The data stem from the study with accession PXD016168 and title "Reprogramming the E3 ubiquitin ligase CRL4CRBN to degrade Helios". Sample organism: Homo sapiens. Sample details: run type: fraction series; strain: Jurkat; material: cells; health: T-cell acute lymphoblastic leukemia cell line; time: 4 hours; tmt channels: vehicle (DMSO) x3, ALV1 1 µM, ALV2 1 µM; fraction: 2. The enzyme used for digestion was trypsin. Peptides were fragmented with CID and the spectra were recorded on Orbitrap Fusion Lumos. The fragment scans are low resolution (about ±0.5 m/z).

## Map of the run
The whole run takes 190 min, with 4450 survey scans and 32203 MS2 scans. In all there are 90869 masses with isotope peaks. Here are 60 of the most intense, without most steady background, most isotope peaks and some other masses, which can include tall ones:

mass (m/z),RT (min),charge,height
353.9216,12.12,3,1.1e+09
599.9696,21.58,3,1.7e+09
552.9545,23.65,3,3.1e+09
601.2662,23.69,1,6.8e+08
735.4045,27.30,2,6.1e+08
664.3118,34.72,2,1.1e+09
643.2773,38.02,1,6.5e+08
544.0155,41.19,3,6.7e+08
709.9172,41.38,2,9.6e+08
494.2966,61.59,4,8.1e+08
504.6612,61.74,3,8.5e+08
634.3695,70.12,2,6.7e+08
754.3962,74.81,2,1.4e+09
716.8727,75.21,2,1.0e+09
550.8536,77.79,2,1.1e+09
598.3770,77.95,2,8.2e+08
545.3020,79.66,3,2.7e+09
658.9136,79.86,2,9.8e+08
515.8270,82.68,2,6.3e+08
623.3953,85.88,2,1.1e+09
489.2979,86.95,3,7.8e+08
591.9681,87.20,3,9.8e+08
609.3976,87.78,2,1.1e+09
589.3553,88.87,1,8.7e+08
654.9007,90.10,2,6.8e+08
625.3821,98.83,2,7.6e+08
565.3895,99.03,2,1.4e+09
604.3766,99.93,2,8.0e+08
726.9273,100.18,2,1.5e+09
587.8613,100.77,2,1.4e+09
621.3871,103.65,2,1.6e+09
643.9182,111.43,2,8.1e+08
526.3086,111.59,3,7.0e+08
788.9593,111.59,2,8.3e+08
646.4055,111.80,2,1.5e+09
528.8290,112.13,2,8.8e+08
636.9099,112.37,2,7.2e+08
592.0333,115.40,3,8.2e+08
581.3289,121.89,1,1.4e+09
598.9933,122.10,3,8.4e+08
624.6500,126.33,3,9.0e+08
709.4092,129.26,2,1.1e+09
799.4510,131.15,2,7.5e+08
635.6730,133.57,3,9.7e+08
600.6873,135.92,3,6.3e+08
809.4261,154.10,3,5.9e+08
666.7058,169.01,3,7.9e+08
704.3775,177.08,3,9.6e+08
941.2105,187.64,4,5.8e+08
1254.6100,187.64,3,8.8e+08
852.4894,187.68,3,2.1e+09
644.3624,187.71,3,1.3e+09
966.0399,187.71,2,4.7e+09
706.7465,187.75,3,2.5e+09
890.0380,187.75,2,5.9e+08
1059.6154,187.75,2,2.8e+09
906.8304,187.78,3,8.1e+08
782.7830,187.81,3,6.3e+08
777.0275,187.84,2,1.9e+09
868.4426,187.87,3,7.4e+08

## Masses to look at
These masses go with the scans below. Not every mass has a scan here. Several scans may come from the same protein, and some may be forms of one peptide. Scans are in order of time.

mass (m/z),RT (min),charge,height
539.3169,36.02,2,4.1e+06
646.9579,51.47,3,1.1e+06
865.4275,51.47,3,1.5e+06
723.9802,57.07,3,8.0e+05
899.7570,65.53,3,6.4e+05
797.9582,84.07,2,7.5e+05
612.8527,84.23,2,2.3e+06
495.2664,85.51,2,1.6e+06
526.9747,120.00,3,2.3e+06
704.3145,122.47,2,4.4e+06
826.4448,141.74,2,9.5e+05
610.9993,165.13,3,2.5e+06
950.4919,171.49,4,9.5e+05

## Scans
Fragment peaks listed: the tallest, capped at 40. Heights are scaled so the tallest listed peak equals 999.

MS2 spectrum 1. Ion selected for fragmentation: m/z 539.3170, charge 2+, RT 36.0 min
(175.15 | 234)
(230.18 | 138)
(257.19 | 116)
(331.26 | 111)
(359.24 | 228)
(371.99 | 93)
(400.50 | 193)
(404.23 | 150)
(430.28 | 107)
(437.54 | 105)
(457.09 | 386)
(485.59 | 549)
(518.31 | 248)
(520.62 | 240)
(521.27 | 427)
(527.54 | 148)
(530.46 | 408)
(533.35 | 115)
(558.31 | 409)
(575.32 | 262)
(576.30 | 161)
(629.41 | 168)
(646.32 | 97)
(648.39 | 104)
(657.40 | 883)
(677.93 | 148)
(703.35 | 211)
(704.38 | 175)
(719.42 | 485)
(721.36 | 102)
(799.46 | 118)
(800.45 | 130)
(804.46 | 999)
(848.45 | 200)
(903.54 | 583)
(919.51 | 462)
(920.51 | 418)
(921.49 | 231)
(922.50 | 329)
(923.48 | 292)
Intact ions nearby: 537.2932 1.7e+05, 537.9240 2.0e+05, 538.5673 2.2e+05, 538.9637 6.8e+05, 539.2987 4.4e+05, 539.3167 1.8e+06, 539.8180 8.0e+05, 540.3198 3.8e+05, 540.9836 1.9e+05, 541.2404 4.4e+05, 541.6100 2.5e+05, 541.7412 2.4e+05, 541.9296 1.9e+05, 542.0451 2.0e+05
Peak labels: 175.15 [y1 +R]; 648.39 [y5]; 719.42 [y6 +A]; 359.24 [b1 +[+229.1629]-E]; 430.28 [b2 +A]; 558.31 [b3 +Q]; 657.40 [b4 +V]; 804.46 [b5 +F]; 903.54 [b6 +V]; 257.19 [y2-NH3]; 404.23 [y3-NH3]; 331.26 [a1]; 629.41 [a4]; 530.46 [parent-H2O²⁺]
Best candidate: [+229.1629]-EAQVFVR, 0.99
From: Protein unc-13 homolog D (UNC13D, Q70J99)

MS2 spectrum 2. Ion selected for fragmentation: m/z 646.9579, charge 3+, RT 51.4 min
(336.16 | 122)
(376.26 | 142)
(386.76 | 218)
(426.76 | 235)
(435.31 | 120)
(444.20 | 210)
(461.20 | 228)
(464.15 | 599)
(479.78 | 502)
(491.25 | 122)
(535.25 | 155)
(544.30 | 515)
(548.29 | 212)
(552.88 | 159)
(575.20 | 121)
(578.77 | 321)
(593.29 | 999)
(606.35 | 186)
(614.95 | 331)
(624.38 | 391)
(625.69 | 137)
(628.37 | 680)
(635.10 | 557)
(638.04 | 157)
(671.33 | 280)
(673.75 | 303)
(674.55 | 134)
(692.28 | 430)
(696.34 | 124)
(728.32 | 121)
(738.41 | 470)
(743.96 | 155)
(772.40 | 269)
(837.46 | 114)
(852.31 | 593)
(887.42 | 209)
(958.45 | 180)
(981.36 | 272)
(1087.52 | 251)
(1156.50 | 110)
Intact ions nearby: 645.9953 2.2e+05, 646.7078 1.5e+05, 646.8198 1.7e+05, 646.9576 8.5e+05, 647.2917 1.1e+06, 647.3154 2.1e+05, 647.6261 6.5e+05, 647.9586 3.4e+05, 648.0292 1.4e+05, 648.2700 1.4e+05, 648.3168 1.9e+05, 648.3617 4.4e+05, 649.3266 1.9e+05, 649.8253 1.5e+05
Peak labels: 464.15 [y3 +C[+57.0215]ER]; 593.29 [y4 +E]; 692.28 [y5 +V]; 852.31 [y6 +C[+57.0215]]; 426.76 [y6²⁺]; 981.36 [y7 +E]; 491.25 [y7²⁺]; 635.10 [y10²⁺ +TDA]; 461.20 [b2 +[+229.1629]-AC[+57.0215]]; 671.33 [b4 +PL]; 336.16 [b4²⁺]; 772.40 [b5 +T]; 386.76 [b5²⁺]; 887.42 [b6 +D]; 958.45 [b7 +A]; 479.78 [b7²⁺]; 1087.52 [b8 +E]; 544.30 [b8²⁺]; 624.38 [b9²⁺ +C[+57.0215]]; 673.75 [b10²⁺ +V]; 738.41 [b11²⁺ +E]; 625.69 [y10-H2O²⁺]; 535.25 [b8-H2O²⁺]; 444.20 [b6²⁺ or b2-NH3]; 575.20 [y4-H2O or y9-H2O²⁺]
Best candidate: [+229.1629]-AC[+57.0215]PLTDAEC[+57.0215]VEC[+57.0215]ER, 0.99
From: Zinc finger protein 330 (ZNF330, Q9Y3S2)

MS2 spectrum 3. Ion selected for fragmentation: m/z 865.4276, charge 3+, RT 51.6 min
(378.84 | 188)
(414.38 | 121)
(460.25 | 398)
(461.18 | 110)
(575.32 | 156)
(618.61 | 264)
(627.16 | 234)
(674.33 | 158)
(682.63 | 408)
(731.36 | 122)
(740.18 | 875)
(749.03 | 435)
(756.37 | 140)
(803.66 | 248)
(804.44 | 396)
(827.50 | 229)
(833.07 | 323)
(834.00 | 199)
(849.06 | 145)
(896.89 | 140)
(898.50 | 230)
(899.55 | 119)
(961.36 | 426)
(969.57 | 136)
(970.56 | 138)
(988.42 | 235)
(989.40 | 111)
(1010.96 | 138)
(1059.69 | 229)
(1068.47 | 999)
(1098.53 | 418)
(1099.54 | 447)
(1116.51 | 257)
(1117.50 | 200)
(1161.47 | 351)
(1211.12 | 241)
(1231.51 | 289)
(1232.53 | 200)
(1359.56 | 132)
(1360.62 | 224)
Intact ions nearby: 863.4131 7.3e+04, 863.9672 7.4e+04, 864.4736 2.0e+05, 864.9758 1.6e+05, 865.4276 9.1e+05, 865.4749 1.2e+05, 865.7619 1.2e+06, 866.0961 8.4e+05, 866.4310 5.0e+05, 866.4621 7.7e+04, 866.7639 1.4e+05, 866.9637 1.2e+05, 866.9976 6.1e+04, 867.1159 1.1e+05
Peak labels: 460.25 [y4]; 575.32 [y5 +N[+0.9840]]; 674.33 [y6 +V]; 988.42 [y9 +GQE]; 1116.51 [y10 +Q]; 1231.51 [y11 +D]; 1359.56 [y12 +Q]; 749.03 [y13²⁺ +H]; 849.06 [y15²⁺ +AE]; 756.37 [b5]; 378.84 [b5²⁺]; 827.50 [b6 +A]; 414.38 [b6²⁺]; 898.50 [b7 +A]; 969.57 [b8 +A]; 1098.53 [b9 +E]; 618.61 [b10²⁺ +H]; 682.63 [b11²⁺ +Q]; 740.18 [b12²⁺ +D]; 896.89 [b15²⁺ +QGQ]; 961.36 [b16²⁺ +E]; 1068.47 [b18²⁺ +VN[+0.9840]]; 1161.47 [b20²⁺ +GE]; 731.36 [b12-NH3²⁺ or b12-H2O²⁺]; 461.18 [y4 13C]; 899.55 [b7 13C]; 989.40 [y9 13C]; 1117.50 [y10 13C]; 1232.53 [y11 13C]
Best candidate: [+229.1629]-DVLQAAAAEHQDQGQEVN[+0.9840]GEVR, 0.95
From: Golgin subfamily A member 3 (GOLGA3, Q08378)

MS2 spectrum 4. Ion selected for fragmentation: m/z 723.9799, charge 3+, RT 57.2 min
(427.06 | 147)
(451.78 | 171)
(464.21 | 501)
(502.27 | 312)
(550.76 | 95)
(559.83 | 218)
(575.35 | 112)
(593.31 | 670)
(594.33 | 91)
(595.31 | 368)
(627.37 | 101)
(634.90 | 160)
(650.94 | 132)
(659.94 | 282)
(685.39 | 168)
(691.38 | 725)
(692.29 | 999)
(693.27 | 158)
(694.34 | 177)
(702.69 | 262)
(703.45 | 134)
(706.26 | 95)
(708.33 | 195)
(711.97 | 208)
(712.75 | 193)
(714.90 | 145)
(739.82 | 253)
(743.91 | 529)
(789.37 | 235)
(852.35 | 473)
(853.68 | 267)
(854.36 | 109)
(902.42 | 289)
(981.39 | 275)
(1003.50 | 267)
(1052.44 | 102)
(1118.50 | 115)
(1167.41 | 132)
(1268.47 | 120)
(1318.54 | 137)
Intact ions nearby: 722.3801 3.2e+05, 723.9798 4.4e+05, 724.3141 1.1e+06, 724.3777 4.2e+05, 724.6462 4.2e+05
Relative to scan 2, this peptide measures about 231.07 Da heavier. Shared peaks include that scan's y3, y4, y6, y7 and y10²⁺. Moved by the same mass, divided by the ion's charge: scan 2's b4 to 902.42 (b6 here), b4²⁺ to 451.78 (b6²⁺ here), b5 to 1003.50 (b7 here), b5²⁺ to 502.27 (b7²⁺ here), b6 to 1118.50 (b8 here).
Peak labels: 464.21 [y3 +C[+57.0215]ER]; 593.31 [y4 +E]; 852.35 [y6 +C[+57.0215]V]; 981.39 [y7 +E]; 1052.44 [y8 +A]; 1167.41 [y9 +D]; 1268.47 [y10 +T]; 634.90 [y10²⁺]; 691.38 [y11²⁺ +L]; 902.42 [b6]; 451.78 [b6²⁺]; 1003.50 [b7 +T]; 502.27 [b7²⁺]; 1118.50 [b8 +D]; 559.83 [b8²⁺]; 595.31 [b9²⁺ +A]; 1318.54 [b10 +E]; 659.94 [b10²⁺]; 854.36 [b13²⁺ +C[+57.0215]VE]; 550.76 [b8-H2O²⁺]; 650.94 [b10-H2O²⁺]; 575.35 [y9-H2O²⁺ or y4-H2O]; 692.29 [y5 or b4]; 739.82 [y12²⁺ or b11²⁺]; 789.37 [b5 or b12²⁺]; 594.33 [y4 13C]
Best candidate: [+229.1629]-AC[+57.0215]AC[+57.0215]PLTDAEC[+57.0215]VEC[+57.0215]ER, 0.99
From: Zinc finger protein 330 (ZNF330, Q9Y3S2)

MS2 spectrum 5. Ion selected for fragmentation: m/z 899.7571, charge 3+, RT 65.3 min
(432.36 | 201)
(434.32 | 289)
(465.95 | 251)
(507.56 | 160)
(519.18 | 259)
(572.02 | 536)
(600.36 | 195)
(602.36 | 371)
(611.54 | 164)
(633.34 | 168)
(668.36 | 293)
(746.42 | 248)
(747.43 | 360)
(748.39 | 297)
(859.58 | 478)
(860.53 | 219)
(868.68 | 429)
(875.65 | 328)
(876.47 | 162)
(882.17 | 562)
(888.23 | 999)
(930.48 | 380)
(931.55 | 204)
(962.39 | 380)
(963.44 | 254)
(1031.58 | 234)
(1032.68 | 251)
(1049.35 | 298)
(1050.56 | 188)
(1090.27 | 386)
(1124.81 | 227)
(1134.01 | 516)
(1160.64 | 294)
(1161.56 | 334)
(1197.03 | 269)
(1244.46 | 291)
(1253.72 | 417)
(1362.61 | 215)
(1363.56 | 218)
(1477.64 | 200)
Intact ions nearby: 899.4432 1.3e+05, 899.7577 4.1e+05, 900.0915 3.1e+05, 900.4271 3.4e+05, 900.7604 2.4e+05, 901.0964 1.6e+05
Peak labels: 432.36 [y4]; 519.18 [y5 +S]; 633.34 [y6 +N]; 747.43 [y7 +N]; 875.65 [y8 +Q]; 962.39 [y9 +S]; 1049.35 [y10 +S]; 611.54 [y12²⁺ +N[+0.9840]G]; 668.36 [y14²⁺ +GG]; 434.32 [b2 +[+229.1629]-GF]; 602.36 [b4 +PA]; 746.42 [b6 +SG]; 859.58 [b7 +L]; 930.48 [b8 +A]; 465.95 [b8²⁺]; 1031.58 [b9 +T]; 1160.64 [b10 +E]; 1362.61 [b12 +SD]; 868.68 [b17²⁺]; 1090.27 [b21²⁺]; 1124.81 [b22-H2O²⁺]; 860.53 [b7 13C]; 876.47 [y8 13C]; 931.55 [b8 13C]; 963.44 [y9 13C]; 1363.56 [b12 13C]
Best candidate: [+229.1629]-GFPASGLATESDGGN[+0.9840]GSSQNNSGSIR, 0.70 or [+229.1629]-GFPASGLATESDGGNGSSQN[+0.9840]NSGSIR, 0.05 or other, 0.25
The peaks do not settle the modification site.
From: Activating molecule in BECN1-regulated autophagy protein 1 (AMBRA1, Q9C0C7), if the peptide is right

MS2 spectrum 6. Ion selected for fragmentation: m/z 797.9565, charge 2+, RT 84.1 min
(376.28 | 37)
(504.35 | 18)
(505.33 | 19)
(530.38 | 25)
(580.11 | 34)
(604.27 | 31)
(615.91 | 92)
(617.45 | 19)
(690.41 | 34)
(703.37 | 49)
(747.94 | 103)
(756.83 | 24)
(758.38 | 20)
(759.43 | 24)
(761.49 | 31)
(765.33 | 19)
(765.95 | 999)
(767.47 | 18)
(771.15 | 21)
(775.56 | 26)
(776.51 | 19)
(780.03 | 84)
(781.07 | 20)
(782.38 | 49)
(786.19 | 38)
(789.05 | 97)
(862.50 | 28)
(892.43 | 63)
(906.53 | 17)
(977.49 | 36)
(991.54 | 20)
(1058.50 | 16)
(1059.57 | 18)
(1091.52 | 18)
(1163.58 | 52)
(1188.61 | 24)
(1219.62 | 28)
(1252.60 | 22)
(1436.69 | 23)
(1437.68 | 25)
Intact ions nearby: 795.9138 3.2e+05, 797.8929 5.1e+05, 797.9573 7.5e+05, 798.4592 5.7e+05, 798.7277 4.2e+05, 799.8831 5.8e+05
Peak labels: 376.28 [y1 +K[+229.1629]]; 504.35 [y2 +Q]; 617.45 [y3 +L]; 775.56 [y5 +SA]; 1252.60 [y9]; 1091.52 [b8]; 1219.62 [b9 +Q]; 758.38 [y5-NH3]; 789.05 [parent-H2O²⁺]
Best candidate: [+229.1629]-IM[+15.9949]AQMSALQK[+229.1629], 0.75 or [+229.1629]-IMAQM[+15.9949]SALQK[+229.1629], 0.10
The peaks do not settle the modification site.
From: E3 ubiquitin-protein ligase UBR1 (UBR1, Q8IWV7)

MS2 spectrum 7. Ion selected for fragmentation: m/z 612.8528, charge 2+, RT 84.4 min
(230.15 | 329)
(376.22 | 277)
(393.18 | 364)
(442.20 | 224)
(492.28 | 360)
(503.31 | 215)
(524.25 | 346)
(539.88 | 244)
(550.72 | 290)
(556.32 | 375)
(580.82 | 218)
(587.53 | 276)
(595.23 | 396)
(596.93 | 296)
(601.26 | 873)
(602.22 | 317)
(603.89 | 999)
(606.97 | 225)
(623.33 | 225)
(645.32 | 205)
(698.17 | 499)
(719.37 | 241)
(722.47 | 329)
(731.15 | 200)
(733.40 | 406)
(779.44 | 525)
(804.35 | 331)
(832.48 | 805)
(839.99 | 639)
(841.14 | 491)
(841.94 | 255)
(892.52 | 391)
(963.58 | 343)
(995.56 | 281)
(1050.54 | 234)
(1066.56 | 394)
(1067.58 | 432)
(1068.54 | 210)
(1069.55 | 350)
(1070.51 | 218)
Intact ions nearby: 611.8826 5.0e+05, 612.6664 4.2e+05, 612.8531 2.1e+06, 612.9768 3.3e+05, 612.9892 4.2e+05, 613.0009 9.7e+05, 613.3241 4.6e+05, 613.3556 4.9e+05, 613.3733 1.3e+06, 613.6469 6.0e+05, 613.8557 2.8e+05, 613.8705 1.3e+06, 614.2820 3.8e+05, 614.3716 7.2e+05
Peak labels: 503.31 [y5]; 733.40 [y7 +MV]; 832.48 [y8 +V]; 393.18 [b1 +[+229.1629]-Y]; 492.28 [b2 +V]; 623.33 [b3 +M]; 722.47 [b4 +V]; 779.44 [b5 +G]; 892.52 [b6 +L]; 963.58 [b7 +A]; 1050.54 [b8 +S]; 595.23 [a3]; 603.89 [parent-H2O²⁺]
Best candidate: [+229.1629]-YVMVGLASR, 0.99
From: Activating molecule in BECN1-regulated autophagy protein 1 (AMBRA1, Q9C0C7)

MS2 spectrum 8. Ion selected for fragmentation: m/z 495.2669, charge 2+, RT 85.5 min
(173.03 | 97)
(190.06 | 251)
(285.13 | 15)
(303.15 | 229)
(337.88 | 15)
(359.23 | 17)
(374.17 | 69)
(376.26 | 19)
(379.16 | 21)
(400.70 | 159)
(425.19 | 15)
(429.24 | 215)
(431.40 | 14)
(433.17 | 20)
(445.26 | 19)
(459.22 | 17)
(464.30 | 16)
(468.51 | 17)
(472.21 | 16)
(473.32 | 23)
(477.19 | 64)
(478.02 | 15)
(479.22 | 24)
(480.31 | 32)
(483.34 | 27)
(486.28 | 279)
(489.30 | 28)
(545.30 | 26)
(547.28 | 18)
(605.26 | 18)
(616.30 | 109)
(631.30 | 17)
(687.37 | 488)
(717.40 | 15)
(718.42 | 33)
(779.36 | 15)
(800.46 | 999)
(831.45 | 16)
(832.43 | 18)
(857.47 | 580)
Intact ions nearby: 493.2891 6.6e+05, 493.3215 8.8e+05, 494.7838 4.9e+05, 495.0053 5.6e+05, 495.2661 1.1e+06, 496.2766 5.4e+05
Peak labels: 190.06 [y2 +GN]; 303.15 [y3 +L]; 374.17 [y4 +A]; 545.30 [b2 +[+229.1629]-EW]; 616.30 [b3 +A]; 687.37 [b4 +A]; 800.46 [b5 +L]; 857.47 [b6 +G]; 173.03 [y2-NH3]; 486.28 [parent-H2O²⁺]
Best candidate: [+229.1629]-EWAALGN, 0.99
From: Golgi resident protein GCP60 (ACBD3, Q9H3P7)

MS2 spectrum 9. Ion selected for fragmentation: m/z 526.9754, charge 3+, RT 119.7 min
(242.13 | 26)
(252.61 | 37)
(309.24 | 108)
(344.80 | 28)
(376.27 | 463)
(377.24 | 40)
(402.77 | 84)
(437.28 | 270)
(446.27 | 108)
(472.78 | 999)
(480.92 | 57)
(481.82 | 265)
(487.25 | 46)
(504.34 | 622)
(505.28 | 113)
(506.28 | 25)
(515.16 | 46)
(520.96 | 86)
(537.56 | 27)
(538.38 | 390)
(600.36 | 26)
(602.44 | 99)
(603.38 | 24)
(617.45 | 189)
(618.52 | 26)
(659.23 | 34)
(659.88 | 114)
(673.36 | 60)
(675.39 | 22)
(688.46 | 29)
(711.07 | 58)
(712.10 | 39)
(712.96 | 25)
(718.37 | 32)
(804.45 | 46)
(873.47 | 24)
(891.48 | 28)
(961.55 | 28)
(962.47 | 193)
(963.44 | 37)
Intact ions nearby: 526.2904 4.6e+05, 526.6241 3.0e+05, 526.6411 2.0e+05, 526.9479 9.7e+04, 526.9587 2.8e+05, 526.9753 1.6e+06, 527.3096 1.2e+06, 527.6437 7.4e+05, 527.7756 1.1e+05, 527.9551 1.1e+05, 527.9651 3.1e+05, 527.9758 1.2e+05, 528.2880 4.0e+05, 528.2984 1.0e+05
Peak labels: 376.27 [y1 +K[+229.1629]]; 504.34 [y2 +Q]; 617.45 [y3 +L]; 309.24 [y3²⁺]; 688.46 [y4 +A]; 344.80 [y4²⁺]; 673.36 [b4]; 804.45 [b5 +M]; 402.77 [b5²⁺]; 891.48 [b6 +S]; 962.47 [b7 +A]; 481.82 [b7²⁺]; 538.38 [b8²⁺ +L]; 602.44 [b9²⁺ +Q]; 600.36 [y3-NH3]; 873.47 [b6-H2O]; 437.28 [b6-H2O²⁺]; 472.78 [b7-H2O²⁺]; 446.27 [a2 or b6²⁺]; 520.96 [parent-H2O³⁺]; 377.24 [y1 13C]; 505.28 [y2 13C]; 618.52 [y3 13C]; 963.44 [b7 13C]
Best candidate: [+229.1629]-IMAQMSALQK[+229.1629], 0.99
From: E3 ubiquitin-protein ligase UBR1 (UBR1, Q8IWV7)

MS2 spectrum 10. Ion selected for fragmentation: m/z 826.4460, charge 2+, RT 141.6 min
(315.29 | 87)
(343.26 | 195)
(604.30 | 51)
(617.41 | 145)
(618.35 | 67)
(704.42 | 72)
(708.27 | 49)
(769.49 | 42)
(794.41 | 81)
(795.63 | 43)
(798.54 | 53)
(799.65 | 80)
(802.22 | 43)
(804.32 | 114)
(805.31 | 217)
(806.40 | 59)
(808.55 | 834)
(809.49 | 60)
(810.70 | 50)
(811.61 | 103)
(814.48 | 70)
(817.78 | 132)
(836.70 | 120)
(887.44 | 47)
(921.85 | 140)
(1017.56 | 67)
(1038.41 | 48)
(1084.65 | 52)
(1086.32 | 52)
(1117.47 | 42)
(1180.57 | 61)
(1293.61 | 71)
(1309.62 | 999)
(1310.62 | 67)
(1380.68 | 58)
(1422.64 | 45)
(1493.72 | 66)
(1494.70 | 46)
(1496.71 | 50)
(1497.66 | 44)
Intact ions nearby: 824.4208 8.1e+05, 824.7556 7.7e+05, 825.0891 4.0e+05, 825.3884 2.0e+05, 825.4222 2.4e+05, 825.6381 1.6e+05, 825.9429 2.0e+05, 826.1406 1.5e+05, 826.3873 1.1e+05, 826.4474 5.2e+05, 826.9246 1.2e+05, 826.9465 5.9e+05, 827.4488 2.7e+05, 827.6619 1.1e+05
Peak labels: 798.54 [y6]; 1309.62 [y10]; 343.26 [b1 +[+229.1629]-L]; 1017.56 [b6]; 1180.57 [b7 +Y]; 1293.61 [b8 +I]; 1380.68 [b9 +S]; 617.41 [y5-H2O]; 315.29 [a1]; 1310.62 [y10 13C]
Best candidate: [+229.1629]-LPNNWYYISPR, 0.99
From: Src-like-adapter (SLA, Q13239)

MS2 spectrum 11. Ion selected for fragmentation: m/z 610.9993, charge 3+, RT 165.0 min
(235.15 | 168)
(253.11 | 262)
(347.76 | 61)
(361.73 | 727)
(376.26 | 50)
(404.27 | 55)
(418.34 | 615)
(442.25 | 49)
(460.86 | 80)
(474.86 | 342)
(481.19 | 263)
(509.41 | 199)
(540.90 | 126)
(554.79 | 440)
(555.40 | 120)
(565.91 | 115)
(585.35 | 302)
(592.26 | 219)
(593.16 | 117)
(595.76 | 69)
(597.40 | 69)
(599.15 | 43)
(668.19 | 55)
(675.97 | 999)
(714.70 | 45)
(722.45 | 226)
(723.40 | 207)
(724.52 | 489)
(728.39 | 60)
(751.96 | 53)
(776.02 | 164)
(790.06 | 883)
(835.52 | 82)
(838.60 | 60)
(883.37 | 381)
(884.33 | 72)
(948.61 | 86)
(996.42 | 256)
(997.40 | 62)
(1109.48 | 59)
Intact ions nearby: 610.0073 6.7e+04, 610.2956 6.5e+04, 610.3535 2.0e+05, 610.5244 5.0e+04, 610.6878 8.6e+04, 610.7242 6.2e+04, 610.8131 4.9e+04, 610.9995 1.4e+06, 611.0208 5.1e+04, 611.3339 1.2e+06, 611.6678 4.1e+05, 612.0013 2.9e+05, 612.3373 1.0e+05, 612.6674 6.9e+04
Peak labels: 253.11 [y2 +PH]; 481.19 [y4 +PM]; 883.37 [y7 +C[+57.0215]IE]; 442.25 [y7²⁺]; 996.42 [y8 +L]; 1109.48 [y9 +L]; 555.40 [y9²⁺]; 585.35 [b3 +[+229.1629]-EII]; 722.45 [b4 +H]; 361.73 [b4²⁺]; 835.52 [b5 +L]; 418.34 [b5²⁺]; 948.61 [b6 +L]; 474.86 [b6²⁺]; 554.79 [b7²⁺ +C[+57.0215]]; 675.97 [b9²⁺ +IE]; 724.52 [b10²⁺ +P]; 790.06 [b11²⁺ +M]; 838.60 [b12²⁺ +P]; 235.15 [y2-H2O]; 592.26 [y5-H2O]; 884.33 [y7 13C]; 997.40 [y8 13C]
Best candidate: [+229.1629]-EIIHLLC[+57.0215]IEPMPH, 0.99
From: E3 ubiquitin-protein ligase UBR1 (UBR1, Q8IWV7)

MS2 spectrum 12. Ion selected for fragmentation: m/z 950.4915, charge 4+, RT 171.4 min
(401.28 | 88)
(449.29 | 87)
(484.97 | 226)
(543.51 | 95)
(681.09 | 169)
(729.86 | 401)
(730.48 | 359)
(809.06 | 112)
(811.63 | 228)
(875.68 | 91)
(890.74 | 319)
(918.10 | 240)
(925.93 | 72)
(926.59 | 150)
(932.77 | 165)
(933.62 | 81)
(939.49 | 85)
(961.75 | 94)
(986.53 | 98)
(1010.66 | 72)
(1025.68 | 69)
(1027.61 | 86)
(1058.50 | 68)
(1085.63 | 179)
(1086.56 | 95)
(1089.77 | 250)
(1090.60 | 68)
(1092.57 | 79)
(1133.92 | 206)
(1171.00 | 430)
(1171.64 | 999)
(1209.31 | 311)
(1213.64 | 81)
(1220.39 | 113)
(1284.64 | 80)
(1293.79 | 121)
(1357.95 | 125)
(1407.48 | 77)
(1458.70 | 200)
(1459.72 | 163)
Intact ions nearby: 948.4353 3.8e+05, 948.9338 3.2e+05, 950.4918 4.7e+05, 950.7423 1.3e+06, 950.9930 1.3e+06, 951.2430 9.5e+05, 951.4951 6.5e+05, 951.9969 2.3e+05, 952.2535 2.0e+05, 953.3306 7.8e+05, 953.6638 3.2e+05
Peak labels: 401.28 [y3 +LIR]; 1027.61 [y8]; 1458.70 [y12]; 729.86 [y12²⁺]; 811.63 [y13²⁺ +Y]; 875.68 [y14²⁺ +Q]; 939.49 [y15²⁺ +Q]; 1220.39 [y20²⁺]; 1293.79 [y21²⁺ +F]; 1357.95 [y22²⁺ +Q]; 1407.48 [y23²⁺ +V]; 986.53 [b8]; 1085.63 [b9 +V]; 543.51 [b9²⁺]; 1213.64 [b10 +Q]; 809.06 [b13²⁺ +FQQ]; 890.74 [b14²⁺ +Y]; 925.93 [b15²⁺ +A]; 961.75 [b16²⁺ +A]; 1025.68 [b17²⁺ +Q]; 1089.77 [b18²⁺ +Q]; 1171.00 [b19²⁺ +Y]; 1284.64 [y21-H2O²⁺]; 681.09 [b11²⁺ or y11²⁺]; 1086.56 [b9 13C]; 1459.72 [y12 13C]
Best candidate: [+229.1629]-AALNSQTAVQFQQYAAQQYPGNYEQQQILIR, 0.90
From: Golgi resident protein GCP60 (ACBD3, Q9H3P7)

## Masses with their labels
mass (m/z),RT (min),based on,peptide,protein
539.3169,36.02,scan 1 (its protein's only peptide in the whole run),[+229.1629]-EAQVFVR,UNC13D (rests on one peptide)
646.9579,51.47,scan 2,[+229.1629]-AC[+57.0215]PLTDAEC[+57.0215]VEC[+57.0215]ER,ZNF330
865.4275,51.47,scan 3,[+229.1629]-DVLQAAAAEHQDQGQEVN[+0.9840]GEVR,GOLGA3
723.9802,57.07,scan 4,[+229.1629]-AC[+57.0215]AC[+57.0215]PLTDAEC[+57.0215]VEC[+57.0215]ER,ZNF330
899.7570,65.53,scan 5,[+229.1629]-GFPASGLATESDGGN[+0.9840]GSSQNNSGSIR (uncertain),"AMBRA1, if the peptide is right"
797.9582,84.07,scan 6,[+229.1629]-IM[+15.9949]AQMSALQK[+229.1629] (site uncertain),UBR1
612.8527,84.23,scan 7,[+229.1629]-YVMVGLASR,AMBRA1
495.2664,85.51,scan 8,[+229.1629]-EWAALGN,ACBD3
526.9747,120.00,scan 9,[+229.1629]-IMAQMSALQK[+229.1629],UBR1
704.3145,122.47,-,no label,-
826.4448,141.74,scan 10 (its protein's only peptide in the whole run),[+229.1629]-LPNNWYYISPR,SLA (rests on one peptide)
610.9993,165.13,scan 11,[+229.1629]-EIIHLLC[+57.0215]IEPMPH,UBR1
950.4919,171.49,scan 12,[+229.1629]-AALNSQTAVQFQQYAAQQYPGNYEQQQILIR,ACBD3

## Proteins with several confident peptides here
- Scans 2 and 4: 2 peptides of Zinc finger protein 330 (ZNF330, Q9Y3S2). These scans cover residues 119-134 of its 320 residues.
- Scans 6, 9 and 11: 2 peptides of E3 ubiquitin-protein ligase UBR1 (UBR1, Q8IWV7). These scans cover residues 771-783 and 1033-1042 of its 1749 residues.
- Scans 8 and 12: 2 peptides of Golgi resident protein GCP60 (ACBD3, Q9H3P7). These scans cover residues 145-151 and 248-278 of its 528 residues.